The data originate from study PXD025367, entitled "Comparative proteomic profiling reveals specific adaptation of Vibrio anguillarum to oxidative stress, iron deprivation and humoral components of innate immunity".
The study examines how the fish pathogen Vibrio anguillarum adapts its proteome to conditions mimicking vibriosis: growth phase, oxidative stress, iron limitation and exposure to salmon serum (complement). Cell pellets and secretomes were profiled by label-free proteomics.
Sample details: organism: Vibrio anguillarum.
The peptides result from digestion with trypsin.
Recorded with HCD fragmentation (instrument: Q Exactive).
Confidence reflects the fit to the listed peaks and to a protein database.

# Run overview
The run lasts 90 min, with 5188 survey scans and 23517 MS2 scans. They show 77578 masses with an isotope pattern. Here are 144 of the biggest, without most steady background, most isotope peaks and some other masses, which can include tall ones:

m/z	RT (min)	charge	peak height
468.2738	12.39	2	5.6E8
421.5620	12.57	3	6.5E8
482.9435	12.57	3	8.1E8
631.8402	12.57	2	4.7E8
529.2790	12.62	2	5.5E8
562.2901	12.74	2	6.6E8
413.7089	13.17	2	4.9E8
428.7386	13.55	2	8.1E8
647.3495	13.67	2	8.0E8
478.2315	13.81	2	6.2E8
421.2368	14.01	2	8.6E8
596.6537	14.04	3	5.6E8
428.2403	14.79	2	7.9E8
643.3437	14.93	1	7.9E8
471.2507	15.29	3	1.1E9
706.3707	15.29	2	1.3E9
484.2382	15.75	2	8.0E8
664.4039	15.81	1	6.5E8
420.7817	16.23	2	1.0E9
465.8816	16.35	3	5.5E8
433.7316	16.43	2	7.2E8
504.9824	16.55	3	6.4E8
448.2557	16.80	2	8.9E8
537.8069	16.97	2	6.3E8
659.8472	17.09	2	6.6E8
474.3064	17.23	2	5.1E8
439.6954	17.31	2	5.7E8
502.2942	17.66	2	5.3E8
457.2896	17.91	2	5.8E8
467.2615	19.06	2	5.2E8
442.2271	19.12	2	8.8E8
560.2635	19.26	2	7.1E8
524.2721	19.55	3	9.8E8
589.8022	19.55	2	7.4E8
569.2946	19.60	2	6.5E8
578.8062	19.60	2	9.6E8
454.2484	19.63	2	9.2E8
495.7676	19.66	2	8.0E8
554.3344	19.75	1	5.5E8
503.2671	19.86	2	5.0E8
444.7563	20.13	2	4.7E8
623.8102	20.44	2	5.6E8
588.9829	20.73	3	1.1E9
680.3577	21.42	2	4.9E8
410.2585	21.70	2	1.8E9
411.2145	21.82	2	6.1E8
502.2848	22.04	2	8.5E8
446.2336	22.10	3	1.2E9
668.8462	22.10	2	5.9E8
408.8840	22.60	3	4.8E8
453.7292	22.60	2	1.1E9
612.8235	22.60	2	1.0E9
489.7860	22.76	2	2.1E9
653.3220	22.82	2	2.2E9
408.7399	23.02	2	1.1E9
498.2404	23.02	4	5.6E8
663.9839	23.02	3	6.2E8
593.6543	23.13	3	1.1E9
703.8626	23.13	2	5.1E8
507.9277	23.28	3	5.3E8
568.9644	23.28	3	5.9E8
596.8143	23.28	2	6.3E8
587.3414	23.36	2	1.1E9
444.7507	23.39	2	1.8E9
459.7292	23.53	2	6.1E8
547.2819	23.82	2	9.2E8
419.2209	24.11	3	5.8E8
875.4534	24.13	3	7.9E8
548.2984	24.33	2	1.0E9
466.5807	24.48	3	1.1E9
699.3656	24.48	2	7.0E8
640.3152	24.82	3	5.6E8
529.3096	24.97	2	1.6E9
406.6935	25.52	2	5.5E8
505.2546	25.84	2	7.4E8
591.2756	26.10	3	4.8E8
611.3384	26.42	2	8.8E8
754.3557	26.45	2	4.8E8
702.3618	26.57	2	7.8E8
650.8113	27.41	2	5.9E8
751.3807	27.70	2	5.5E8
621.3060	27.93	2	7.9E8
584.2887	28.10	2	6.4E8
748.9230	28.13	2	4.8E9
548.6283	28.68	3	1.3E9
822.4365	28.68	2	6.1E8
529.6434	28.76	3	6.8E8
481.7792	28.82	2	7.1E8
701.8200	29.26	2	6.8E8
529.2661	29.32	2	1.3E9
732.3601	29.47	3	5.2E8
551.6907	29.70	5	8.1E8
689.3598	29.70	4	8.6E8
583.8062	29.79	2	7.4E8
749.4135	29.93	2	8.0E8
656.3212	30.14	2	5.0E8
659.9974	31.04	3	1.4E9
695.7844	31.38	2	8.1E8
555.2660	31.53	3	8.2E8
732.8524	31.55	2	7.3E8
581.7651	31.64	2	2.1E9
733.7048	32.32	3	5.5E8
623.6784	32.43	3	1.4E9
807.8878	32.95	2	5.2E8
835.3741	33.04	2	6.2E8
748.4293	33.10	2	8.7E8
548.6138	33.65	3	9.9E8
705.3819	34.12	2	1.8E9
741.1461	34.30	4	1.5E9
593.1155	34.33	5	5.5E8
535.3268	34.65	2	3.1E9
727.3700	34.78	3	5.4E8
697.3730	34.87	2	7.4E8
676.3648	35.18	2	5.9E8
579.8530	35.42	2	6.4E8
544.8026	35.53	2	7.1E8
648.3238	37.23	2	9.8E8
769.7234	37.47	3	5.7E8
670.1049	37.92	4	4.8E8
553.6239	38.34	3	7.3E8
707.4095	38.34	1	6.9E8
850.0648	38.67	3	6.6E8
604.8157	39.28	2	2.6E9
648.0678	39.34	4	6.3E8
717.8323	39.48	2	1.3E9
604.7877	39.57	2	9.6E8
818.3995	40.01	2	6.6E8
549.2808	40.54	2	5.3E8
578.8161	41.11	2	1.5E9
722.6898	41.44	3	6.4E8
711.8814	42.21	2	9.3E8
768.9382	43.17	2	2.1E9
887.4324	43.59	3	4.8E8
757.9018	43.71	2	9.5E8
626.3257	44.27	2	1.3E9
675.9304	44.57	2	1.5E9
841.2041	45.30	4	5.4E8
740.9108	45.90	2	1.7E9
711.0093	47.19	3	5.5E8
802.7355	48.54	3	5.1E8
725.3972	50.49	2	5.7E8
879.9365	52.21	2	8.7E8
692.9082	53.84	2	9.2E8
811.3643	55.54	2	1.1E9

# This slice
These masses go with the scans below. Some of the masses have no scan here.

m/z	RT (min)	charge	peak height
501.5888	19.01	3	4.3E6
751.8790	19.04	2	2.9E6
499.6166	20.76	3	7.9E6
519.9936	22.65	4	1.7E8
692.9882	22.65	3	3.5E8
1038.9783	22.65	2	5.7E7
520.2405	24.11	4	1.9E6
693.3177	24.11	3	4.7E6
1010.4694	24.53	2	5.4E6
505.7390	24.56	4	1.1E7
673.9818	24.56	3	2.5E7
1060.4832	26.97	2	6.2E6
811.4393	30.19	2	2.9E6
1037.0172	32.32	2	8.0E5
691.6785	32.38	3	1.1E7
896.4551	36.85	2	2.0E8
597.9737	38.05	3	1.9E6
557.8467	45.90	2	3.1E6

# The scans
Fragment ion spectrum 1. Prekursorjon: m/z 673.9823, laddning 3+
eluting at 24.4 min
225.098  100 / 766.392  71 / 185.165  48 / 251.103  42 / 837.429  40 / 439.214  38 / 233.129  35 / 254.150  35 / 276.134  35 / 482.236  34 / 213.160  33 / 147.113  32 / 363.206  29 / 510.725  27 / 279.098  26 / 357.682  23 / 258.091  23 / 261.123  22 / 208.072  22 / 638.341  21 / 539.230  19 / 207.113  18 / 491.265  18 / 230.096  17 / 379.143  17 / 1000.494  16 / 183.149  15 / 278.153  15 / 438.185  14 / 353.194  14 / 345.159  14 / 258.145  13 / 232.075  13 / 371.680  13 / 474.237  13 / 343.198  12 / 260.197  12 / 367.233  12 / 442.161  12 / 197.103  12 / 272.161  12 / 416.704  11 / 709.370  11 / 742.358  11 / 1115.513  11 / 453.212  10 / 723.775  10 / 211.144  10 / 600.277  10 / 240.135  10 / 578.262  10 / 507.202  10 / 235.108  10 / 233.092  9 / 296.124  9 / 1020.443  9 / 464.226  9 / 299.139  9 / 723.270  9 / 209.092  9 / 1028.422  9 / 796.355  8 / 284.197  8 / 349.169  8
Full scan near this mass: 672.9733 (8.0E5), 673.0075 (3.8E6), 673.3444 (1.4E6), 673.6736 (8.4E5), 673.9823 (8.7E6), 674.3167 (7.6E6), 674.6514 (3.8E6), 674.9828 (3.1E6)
Assignments: y1 +K at 147.113, y2 +L at 260.197, y3 +C at 363.206, y4 +Q at 491.265, y6 +AF at 709.370, y7 +G at 766.392, y8 +A at 837.429, y9 +Y at 1000.494, y10 +D at 1115.513, b2 +SH at 225.098, b3 +K at 353.194, b4 +E at 482.236, b6 +PY at 742.358, b6^2 at 371.680, b7^2 +Y at 453.212, b8 +D at 1020.443, b8^2 at 510.725, y4-17 at 474.237, b4-18 at 464.226, a2 at 197.103, internal YA-28 at 207.113, internal QC at 232.075, internal PY-28 at 233.129, internal YA at 235.108, internal KE-18 at 240.135, internal YD-28 at 251.103, internal KE at 258.145, internal PY at 261.123, internal FQ at 276.134, internal YD at 279.098, internal QCL at 345.159, internal FQC at 379.143, internal YYD at 442.161
Peptide matches:
  SHKEPYYDYAGAFQCLK: confident

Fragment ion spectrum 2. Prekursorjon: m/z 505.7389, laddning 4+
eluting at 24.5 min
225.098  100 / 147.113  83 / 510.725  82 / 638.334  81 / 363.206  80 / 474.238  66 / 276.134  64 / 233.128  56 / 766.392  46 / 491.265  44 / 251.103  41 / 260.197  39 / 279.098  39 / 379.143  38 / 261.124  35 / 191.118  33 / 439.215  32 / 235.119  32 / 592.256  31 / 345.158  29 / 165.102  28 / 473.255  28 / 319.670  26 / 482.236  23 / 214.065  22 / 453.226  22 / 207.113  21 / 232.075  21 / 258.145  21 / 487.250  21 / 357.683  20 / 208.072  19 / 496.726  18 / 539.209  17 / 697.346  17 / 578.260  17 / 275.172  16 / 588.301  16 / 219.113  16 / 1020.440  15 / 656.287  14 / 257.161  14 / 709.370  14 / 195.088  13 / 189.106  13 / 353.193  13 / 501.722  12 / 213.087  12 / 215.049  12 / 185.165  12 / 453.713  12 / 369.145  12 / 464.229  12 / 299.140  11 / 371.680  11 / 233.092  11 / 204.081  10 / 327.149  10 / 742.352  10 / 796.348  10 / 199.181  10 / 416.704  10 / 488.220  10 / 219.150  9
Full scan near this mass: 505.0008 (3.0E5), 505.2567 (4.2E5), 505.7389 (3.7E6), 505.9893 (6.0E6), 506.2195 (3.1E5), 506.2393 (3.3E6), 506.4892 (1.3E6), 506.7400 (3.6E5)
The same neutral mass as scan 1, at another charge and at about the same time. The peaks in common include that scan's b8, b8^2, y1, y2, y3, y4, y6 and y7.
Assignments: y1 +K at 147.113, y2 +L at 260.197, y3 +C at 363.206, y4 +Q at 491.265, y5 +F at 638.334, y5^2 at 319.670, y6 +A at 709.370, y7 +G at 766.392, b2 +SH at 225.098, b3 +K at 353.193, b4 +E at 482.236, b6 +PY at 742.352, b6^2 at 371.680, b8 +YD at 1020.440, b8^2 at 510.725, b9^2 +Y at 592.256, b11^2 +AG at 656.287, y4-18 at 473.255, y4-17 at 474.238, b4-18 at 464.229, b8-18^2 at 501.722, internal AF-28 at 191.118, internal QC-28 at 204.081, internal AF at 219.113, internal QC at 232.075, internal PY-28 at 233.128, internal YD-28 at 251.103, internal KE at 258.145, internal PY at 261.124, internal FQ at 276.134, internal YD at 279.098, internal QCL at 345.158, internal FQC at 379.143
Peptide matches:
  SHKEPYYDYAGAFQCLK: confident

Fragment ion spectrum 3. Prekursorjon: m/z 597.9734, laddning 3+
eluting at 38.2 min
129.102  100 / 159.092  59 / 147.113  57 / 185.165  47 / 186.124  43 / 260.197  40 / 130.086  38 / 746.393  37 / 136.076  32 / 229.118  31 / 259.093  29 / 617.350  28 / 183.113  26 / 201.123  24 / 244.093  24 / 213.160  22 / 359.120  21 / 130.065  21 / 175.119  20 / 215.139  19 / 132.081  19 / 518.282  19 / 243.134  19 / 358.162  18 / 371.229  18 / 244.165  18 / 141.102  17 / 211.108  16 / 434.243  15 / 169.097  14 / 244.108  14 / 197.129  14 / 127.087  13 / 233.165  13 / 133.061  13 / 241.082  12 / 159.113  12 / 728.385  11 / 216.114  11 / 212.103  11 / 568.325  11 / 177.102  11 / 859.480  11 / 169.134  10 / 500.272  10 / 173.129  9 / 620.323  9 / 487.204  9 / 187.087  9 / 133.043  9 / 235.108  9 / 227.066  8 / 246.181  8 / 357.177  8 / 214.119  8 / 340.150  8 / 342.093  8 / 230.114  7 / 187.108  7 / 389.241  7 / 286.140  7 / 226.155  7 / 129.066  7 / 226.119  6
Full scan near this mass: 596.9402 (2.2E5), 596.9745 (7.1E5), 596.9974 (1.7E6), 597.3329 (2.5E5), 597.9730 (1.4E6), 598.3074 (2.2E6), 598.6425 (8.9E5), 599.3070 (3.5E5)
Assignments: y1 +K at 147.113, y2 +L at 260.197, y3 +E at 389.241, y4 +E at 518.282, y5 +V at 617.350, y6 +E at 746.393, y7 +I at 859.480, b2 +VI at 213.160, y1-18 at 129.102, y1-17 at 130.086, y3-18 at 371.229, y4-18 at 500.272, y6-18 at 728.385, a2 at 185.165, internal EVE-18 at 340.150, internal IDQ at 357.177, internal EVE at 358.162, internal DQD at 359.120, internal EVEE at 487.204
Peptide matches:
  VIDQDASGFIEVEELK: possible
  VLDQDASGFLEVEELK: possible
I/L variants: identical fragment masses.

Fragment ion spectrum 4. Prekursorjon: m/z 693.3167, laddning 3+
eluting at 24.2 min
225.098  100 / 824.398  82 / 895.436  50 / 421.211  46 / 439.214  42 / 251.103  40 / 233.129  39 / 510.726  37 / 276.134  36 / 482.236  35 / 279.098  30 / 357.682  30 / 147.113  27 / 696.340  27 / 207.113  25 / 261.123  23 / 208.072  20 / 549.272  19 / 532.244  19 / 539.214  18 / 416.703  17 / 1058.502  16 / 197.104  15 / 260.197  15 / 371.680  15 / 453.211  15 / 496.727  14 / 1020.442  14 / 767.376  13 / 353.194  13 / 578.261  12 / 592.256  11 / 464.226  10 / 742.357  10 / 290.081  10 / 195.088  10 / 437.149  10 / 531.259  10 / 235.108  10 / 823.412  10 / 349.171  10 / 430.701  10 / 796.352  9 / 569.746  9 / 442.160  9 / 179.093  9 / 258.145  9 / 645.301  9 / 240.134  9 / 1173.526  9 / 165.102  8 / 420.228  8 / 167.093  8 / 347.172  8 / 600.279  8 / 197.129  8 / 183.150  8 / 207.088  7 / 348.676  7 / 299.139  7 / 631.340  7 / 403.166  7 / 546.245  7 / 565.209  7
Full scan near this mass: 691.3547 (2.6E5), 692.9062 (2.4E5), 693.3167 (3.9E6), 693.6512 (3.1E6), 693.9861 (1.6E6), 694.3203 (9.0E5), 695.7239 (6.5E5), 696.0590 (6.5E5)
Against scan 2, this peptide measures about 58.00 Da heavier. Shared peaks include that scan's b4, b6, b6^2, b8, b8^2, b9^2, y1 and y2. Shifted by that mass, divided by the ion's charge: scan 2's y4 to 549.272, y5 to 696.340, y5^2 to 348.676, y6 to 767.376, y7 to 824.398.
Assignments: y1 +K at 147.113, y2 +L at 260.197, y3 +C[+57.0215] at 420.228, y4 +Q[+0.9840] at 549.272, y5 +F at 696.340, y5^2 at 348.676, y6 +A at 767.376, y7 +G at 824.398, y8 +A at 895.436, y9 +Y at 1058.502, y10 +D at 1173.526, b2 +SH at 225.098, b3 +K at 353.194, b4 +E at 482.236, b6 +PY at 742.357, b6^2 at 371.680, b7^2 +Y at 453.211, b8 +D at 1020.442, b8^2 at 510.726, b9^2 +Y at 592.256, y4-18 at 531.259, y4-17 at 532.244, y10-18^2 at 578.261, b2-18 at 207.088, b4-18 at 464.226, a2 at 197.104, internal YA-28 at 207.113, internal PY-28 at 233.129, internal YA at 235.108, internal KE-18 at 240.134, internal YD-28 at 251.103, internal KE at 258.145, internal PY at 261.123, internal GAF at 276.134, internal YD at 279.098, internal Q[+0.9840]C[+57.0215] at 290.081, internal AGAF at 347.172, internal Q[+0.9840]C[+57.0215]L at 403.166, internal FQ[+0.9840]C[+57.0215] at 437.149, internal YYD at 442.160, internal PYYD at 539.214
Peptide matches:
  SHKEPYYDYAGAFQ[+0.9840]C[+57.0215]LK: confident

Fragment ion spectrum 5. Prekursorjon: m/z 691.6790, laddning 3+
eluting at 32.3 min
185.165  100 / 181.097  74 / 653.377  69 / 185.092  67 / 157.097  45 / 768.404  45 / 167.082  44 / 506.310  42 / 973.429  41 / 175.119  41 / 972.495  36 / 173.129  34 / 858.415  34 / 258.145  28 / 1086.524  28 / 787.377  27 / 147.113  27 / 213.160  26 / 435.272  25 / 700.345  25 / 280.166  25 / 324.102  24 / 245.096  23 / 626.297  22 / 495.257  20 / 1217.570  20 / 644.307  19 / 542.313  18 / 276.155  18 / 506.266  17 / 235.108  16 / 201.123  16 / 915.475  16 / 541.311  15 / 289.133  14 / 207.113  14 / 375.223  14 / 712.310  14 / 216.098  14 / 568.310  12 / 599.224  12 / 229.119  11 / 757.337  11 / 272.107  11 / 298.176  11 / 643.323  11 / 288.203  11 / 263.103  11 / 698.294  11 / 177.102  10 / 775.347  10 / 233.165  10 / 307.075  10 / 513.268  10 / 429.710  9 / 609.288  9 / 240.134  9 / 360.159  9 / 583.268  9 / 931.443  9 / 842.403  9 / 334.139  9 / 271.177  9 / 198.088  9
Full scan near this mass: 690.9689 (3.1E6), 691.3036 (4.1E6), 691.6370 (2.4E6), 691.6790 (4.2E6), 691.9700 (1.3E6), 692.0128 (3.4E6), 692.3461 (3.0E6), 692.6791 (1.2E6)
Assignments: y1 +K at 147.113, y2 +E at 276.155, y3 +V at 375.223, y4 +M at 506.266, y5 +H at 643.323, y6 +G at 700.345, y7 +S at 787.377, y8 +A at 858.415, y8^2 at 429.710, y10 +LD at 1086.524, y11 +M at 1217.570, y11^2 at 609.288, b2 +LV at 213.160, y2-18 at 258.145, y5-17 at 626.297, a2 at 185.165, internal GGT-18 at 198.088, internal GGT at 216.098, internal PSL-18 at 280.166, internal PSL at 298.176, internal MLD at 360.159, internal PSLGGT at 513.268
Peptide matches:
  LVPSLGGTMMLDASGHMVEK: confident

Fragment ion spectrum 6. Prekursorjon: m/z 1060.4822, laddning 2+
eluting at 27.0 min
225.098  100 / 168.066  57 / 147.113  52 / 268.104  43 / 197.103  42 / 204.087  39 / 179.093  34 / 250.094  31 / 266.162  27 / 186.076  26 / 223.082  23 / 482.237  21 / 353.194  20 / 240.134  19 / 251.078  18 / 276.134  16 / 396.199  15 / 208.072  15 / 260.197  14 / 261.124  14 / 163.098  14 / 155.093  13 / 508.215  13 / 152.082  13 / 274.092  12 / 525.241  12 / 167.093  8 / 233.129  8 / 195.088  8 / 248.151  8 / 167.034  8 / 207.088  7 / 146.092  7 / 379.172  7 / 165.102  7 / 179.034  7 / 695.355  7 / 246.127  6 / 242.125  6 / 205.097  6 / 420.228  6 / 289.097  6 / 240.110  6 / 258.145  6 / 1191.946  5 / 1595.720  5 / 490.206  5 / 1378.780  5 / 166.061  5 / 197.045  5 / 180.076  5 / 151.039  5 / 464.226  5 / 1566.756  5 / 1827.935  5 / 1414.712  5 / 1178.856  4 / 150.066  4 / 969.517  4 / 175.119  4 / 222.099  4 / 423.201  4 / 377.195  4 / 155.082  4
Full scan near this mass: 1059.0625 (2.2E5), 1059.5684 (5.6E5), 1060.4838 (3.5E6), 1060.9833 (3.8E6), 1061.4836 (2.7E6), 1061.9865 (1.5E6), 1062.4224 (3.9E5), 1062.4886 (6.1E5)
Assignments: y1 +K at 147.113, y2 +L at 260.197, y3 +C[+57.0215] at 420.228, y5 +FQ at 695.355, y13 at 1595.720, b2 +[+43.0058]-SH at 268.104, b3 +K at 396.199, b4 +E at 525.241, b2-18 at 250.094, b3-17 at 379.172, b4-17 at 508.215, a2 at 240.110, internal GAF at 276.134
Peptide matches:
  [+43.0058]-SHKEPYYDYAGAFQC[+57.0215]LK: possible

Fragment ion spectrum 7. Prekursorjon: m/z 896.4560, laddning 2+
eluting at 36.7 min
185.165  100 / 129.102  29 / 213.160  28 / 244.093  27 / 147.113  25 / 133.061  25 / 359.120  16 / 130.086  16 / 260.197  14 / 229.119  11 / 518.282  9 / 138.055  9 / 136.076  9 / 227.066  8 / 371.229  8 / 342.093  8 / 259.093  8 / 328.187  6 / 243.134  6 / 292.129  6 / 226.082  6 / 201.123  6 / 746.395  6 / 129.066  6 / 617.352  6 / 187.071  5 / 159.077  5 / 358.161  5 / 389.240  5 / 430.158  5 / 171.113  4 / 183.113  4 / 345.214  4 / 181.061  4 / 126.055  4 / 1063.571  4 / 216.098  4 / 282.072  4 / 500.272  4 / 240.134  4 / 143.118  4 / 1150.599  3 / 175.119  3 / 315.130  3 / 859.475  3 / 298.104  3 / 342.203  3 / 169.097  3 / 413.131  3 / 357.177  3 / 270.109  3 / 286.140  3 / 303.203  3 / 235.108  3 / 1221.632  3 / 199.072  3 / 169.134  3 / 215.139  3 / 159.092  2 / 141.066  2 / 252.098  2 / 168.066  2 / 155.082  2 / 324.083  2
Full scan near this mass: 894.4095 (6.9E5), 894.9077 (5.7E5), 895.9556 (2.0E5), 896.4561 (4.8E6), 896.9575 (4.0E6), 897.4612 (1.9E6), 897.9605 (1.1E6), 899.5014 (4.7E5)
Assignments: y1 +K at 147.113, y2 +L at 260.197, y3 +E at 389.240, y4 +E at 518.282, y5 +V at 617.352, y6 +E at 746.395, y7 +I at 859.475, y9 +GF at 1063.571, y10 +S at 1150.599, y11 +A at 1221.632, b2 +VI at 213.160, b3 +D at 328.187, y1-18 at 129.102, y1-17 at 130.086, y3-18 at 371.229, y4-18 at 500.272, a2 at 185.165, internal AS-18 at 141.066, internal AS at 159.077, internal DA at 187.071, internal ID-28 at 201.123, internal IE-28 at 215.139, internal ASG at 216.098, internal ID at 229.119, internal IE at 243.134, internal DQ at 244.093, internal EE at 259.093, internal SGF at 292.129, internal QDA at 315.130, internal IEV at 342.203, internal IDQ at 357.177, internal EVE at 358.161, internal DQD at 359.120, internal DQDA at 430.158
Peptide matches:
  VIDQDASGFIEVEELK: possible
  VLDQDASGFLEVEELK: possible
I/L variants: identical fragment masses.

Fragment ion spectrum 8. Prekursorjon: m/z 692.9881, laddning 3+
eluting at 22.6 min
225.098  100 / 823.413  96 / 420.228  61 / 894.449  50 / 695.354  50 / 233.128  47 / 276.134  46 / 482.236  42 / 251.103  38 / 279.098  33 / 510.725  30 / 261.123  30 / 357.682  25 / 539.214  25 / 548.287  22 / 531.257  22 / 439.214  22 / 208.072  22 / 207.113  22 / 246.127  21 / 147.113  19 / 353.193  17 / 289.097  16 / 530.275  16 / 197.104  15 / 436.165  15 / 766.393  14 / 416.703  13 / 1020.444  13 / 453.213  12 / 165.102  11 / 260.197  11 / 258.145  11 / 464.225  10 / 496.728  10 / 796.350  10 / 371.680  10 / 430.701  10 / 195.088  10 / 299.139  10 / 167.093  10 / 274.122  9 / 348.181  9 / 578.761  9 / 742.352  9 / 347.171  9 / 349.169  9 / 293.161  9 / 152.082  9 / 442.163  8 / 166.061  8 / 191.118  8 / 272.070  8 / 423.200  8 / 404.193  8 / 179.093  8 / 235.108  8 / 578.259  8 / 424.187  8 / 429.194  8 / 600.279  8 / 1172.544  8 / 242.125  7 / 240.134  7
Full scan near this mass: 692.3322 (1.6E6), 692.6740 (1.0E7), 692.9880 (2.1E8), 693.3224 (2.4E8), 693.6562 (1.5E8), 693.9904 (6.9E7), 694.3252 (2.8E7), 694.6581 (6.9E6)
Compared with scan 2, this peptide measures about 57.02 Da heavier. Recurring here: scan 2's b3, b4, b6, b6^2, b8, b8^2, y1 and y2. Moved by the same mass, divided by the ion's charge: that scan's y3 to 420.228, y4 to 548.287, y5 to 695.354, y5^2 to 348.181, y6 to 766.393.
Assignments: y1 +K at 147.113, y2 +L at 260.197, y3 +C[+57.0215] at 420.228, y4 +Q at 548.287, y5 +F at 695.354, y5^2 at 348.181, y6 +A at 766.393, y7 +G at 823.413, y8 +A at 894.449, y10 +DY at 1172.544, b2 +SH at 225.098, b3 +K at 353.193, b4 +E at 482.236, b6 +PY at 742.352, b6^2 at 371.680, b7^2 +Y at 453.213, b8 +D at 1020.444, b8^2 at 510.725, y4-18 at 530.275, y4-17 at 531.257, y8-17^2 at 439.214, y10-17^2 at 578.259, b4-18 at 464.225, a2 at 197.104, internal YA-28 at 207.113, internal PY-28 at 233.128, internal YA at 235.108, internal KE-18 at 240.134, internal C[+57.0215]L-28 at 246.127, internal YD-28 at 251.103, internal KE at 258.145, internal PY at 261.123, internal C[+57.0215]L at 274.122, internal FQ at 276.134, internal YD at 279.098, internal QC[+57.0215] at 289.097, internal AFQ at 347.171, internal GAFQ at 404.193, internal PYY at 424.187, internal FQC[+57.0215] at 436.165, internal YYD at 442.163, internal PYYD at 539.214, y10-17^2 M+1 at 578.761
Peptide matches:
  SHKEPYYDYAGAFQC[+57.0215]LK: confident

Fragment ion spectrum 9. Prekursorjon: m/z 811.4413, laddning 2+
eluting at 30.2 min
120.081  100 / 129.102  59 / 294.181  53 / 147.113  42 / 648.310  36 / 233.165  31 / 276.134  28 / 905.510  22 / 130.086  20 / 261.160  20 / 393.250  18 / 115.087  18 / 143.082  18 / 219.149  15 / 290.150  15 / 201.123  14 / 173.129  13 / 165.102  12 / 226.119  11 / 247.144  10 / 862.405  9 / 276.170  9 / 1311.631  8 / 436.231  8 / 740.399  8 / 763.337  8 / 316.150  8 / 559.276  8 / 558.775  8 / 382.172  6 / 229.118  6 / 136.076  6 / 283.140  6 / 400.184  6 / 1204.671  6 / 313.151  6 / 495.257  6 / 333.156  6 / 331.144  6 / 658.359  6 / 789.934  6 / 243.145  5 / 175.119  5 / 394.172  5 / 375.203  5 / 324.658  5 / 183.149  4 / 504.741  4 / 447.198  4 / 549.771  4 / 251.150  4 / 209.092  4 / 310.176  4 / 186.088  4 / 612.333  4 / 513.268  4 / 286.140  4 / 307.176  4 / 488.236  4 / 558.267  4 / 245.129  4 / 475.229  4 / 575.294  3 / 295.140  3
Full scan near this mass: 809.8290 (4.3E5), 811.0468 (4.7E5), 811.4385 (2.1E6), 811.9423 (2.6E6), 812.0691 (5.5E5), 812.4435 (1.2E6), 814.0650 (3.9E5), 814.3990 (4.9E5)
Assignments: y1 +K at 147.113, y2 +F at 294.181, y3 +V at 393.250, y8 at 905.510, y11 +GNK at 1204.671, y13^2 +FQ at 740.399, b1 +[+43.0058]-V at 143.082, b2 +F at 290.150, b4 +QG at 475.229, b10^2 at 558.775, y1-18 at 129.102, y1-17 at 130.086, y2-18 at 276.170, y12-17^2 at 658.359, b10-18^2 at 549.771, a1 at 115.087, internal SI-28 at 173.129, internal QG at 186.088, internal SI at 201.123, internal VF-28 at 219.149, internal NK at 243.145, internal VF at 247.144, internal FQ at 276.134, internal PTN-18 at 295.140, internal PTN at 313.151, internal FQG at 333.156, internal PTNS at 400.184, internal FQGN at 447.198, internal PTNSI at 513.268, internal PTNSIV at 612.333, immonium F at 120.081, b10^2 M+1 at 559.276
Peptide matches:
  [+43.0058]-VFQGNKPTNSIVFK: probable

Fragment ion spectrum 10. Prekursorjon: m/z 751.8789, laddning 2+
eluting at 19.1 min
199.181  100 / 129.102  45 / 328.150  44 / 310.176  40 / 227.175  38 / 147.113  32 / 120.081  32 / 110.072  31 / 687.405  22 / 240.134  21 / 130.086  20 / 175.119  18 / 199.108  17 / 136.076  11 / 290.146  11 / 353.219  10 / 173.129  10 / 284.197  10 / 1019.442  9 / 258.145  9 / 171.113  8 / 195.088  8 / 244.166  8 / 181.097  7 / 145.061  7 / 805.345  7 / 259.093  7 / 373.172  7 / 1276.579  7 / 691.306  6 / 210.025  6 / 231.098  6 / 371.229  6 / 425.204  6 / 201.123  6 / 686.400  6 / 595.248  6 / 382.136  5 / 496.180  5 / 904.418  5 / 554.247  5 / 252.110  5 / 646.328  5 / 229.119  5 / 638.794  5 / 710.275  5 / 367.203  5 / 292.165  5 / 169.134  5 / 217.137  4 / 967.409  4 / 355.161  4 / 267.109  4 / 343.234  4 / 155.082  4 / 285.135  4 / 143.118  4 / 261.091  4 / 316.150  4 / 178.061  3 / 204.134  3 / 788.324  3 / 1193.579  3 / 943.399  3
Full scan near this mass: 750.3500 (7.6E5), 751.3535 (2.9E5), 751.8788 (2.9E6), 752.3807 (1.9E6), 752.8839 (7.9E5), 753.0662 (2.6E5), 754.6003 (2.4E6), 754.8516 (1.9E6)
Assignments: y1 +K at 147.113, y2 +Y at 310.176, y3 +D at 425.204, y4 +E at 554.247, y5 +H at 691.306, y6 +N at 805.345, y7 +V at 904.418, y8 +D at 1019.442, y11 +GSI at 1276.579, y11^2 at 638.794, b2 +LL at 227.175, b3 +G at 284.197, b4 +S at 371.229, b11 at 1193.579, y1-18 at 129.102, y1-17 at 130.086, y2-18 at 292.165, y6-17 at 788.324, b4-18 at 353.219, a2 at 199.181, a4 at 343.234, internal LG-28 at 143.118, internal GS at 145.061, internal LG at 171.113, internal SI-28 at 173.129, internal SI at 201.123, internal ID at 229.119, internal LGS-18 at 240.134, internal NH at 252.110, internal LGS at 258.145, internal HE at 267.109, internal SID at 316.150, internal GSID at 373.172, internal HED at 382.136, internal NHED at 496.180, immonium H at 110.072, immonium Y at 136.076
Peptide matches:
  LLGSIDVNHEDYK: confident

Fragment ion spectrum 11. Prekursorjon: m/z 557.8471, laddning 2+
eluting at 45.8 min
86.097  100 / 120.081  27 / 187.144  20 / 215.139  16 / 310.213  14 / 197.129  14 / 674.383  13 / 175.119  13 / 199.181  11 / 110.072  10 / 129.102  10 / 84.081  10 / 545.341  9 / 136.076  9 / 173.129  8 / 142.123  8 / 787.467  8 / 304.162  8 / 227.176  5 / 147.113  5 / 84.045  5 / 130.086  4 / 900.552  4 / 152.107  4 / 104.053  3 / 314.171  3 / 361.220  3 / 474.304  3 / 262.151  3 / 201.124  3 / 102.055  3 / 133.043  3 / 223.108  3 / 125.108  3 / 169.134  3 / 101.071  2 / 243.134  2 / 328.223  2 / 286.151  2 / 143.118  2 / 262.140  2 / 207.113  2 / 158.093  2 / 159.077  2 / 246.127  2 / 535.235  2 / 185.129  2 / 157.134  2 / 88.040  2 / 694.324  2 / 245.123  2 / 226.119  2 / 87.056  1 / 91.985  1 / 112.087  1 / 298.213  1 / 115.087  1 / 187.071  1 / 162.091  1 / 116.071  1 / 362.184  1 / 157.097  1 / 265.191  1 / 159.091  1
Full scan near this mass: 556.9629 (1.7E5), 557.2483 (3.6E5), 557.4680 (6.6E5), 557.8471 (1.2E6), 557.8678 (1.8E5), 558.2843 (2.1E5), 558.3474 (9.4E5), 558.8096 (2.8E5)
Assignments: y1 +R at 175.119, y2 +S at 262.151, y3 +V at 361.220, y4 +L at 474.304, y5 +A at 545.341, y6 +E at 674.383, y7 +L at 787.467, y8 +L at 900.552, b2 +LT at 215.139, b3 +L at 328.223, y1-17 at 158.093, y2-17 at 245.123, b2-18 at 197.129, b3-18 at 310.213, a2 at 187.144, internal AL-28 at 157.134, internal AL at 185.129, internal LL-28 at 199.181, internal LL at 227.176, internal LE at 243.134, internal LEA at 314.171, immonium E-18 at 84.045, immonium L/I at 86.097, immonium E at 102.055, immonium R-17 at 112.087
Peptide matches:
  LTLLEALVSR: confident

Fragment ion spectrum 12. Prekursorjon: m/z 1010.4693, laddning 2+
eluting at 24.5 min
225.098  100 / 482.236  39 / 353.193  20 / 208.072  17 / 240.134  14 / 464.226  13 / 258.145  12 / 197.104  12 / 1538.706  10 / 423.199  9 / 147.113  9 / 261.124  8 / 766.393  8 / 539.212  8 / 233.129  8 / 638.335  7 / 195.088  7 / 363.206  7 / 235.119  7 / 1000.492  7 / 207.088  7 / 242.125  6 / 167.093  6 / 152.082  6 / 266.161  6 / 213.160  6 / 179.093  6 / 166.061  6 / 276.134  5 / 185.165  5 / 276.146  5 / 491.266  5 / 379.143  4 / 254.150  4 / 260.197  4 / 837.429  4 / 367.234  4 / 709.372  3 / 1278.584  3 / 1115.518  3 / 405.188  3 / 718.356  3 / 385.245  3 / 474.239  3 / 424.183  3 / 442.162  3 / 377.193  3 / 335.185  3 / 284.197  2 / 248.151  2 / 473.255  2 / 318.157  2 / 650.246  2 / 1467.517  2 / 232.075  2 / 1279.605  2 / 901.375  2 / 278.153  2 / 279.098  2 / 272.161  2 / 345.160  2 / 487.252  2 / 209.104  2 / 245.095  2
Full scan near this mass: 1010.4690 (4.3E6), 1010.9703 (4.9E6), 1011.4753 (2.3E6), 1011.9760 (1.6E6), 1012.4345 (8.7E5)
Same neutral mass as scan 1, in a different charge state and at about the same time. Shared peaks include scan 1's y2, y3, y4, y6, y7, y8, y9 and y10.
Assignments: y1 +K at 147.113, y2 +L at 260.197, y3 +C at 363.206, y4 +Q at 491.266, y5 +F at 638.335, y6 +A at 709.372, y7 +G at 766.393, y8 +A at 837.429, y9 +Y at 1000.492, y10 +D at 1115.518, y11 +Y at 1278.584, y13 +PY at 1538.706, b2 +SH at 225.098, b3 +K at 353.193, b4 +E at 482.236, y4-18 at 473.255, y4-17 at 474.239, b2-18 at 207.088, b3-18 at 335.185, b4-18 at 464.226, a2 at 197.104, internal QC at 232.075, internal PY-28 at 233.129, internal KE-18 at 240.134, internal KE at 258.145, internal PY at 261.124, internal HK at 266.161, internal FQ at 276.134, internal YD at 279.098, internal QCL at 345.160, internal FQC at 379.143, internal YYD at 442.162, internal PYYD at 539.212
Peptide matches:
  SHKEPYYDYAGAFQCLK: confident

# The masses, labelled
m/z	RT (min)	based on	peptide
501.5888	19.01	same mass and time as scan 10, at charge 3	LLGSIDVNHEDYK
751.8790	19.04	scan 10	LLGSIDVNHEDYK
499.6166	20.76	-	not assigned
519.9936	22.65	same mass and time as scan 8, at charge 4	SHKEPYYDYAGAFQC[+57.0215]LK
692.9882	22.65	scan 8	SHKEPYYDYAGAFQC[+57.0215]LK
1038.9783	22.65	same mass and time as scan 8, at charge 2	SHKEPYYDYAGAFQC[+57.0215]LK
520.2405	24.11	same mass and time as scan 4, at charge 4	SHKEPYYDYAGAFQ[+0.9840]C[+57.0215]LK
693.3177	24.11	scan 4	SHKEPYYDYAGAFQ[+0.9840]C[+57.0215]LK
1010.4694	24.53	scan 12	SHKEPYYDYAGAFQCLK
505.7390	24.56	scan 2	SHKEPYYDYAGAFQCLK
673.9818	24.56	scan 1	SHKEPYYDYAGAFQCLK
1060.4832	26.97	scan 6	[+43.0058]-SHKEPYYDYAGAFQC[+57.0215]LK (only a guess)
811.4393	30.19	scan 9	[+43.0058]-VFQGNKPTNSIVFK
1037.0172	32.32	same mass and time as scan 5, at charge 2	LVPSLGGTMMLDASGHMVEK
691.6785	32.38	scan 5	LVPSLGGTMMLDASGHMVEK
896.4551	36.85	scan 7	VIDQDASGFIEVEELK (I or L uncertain)
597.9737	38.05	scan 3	VIDQDASGFIEVEELK (I or L uncertain)
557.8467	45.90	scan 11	LTLLEALVSR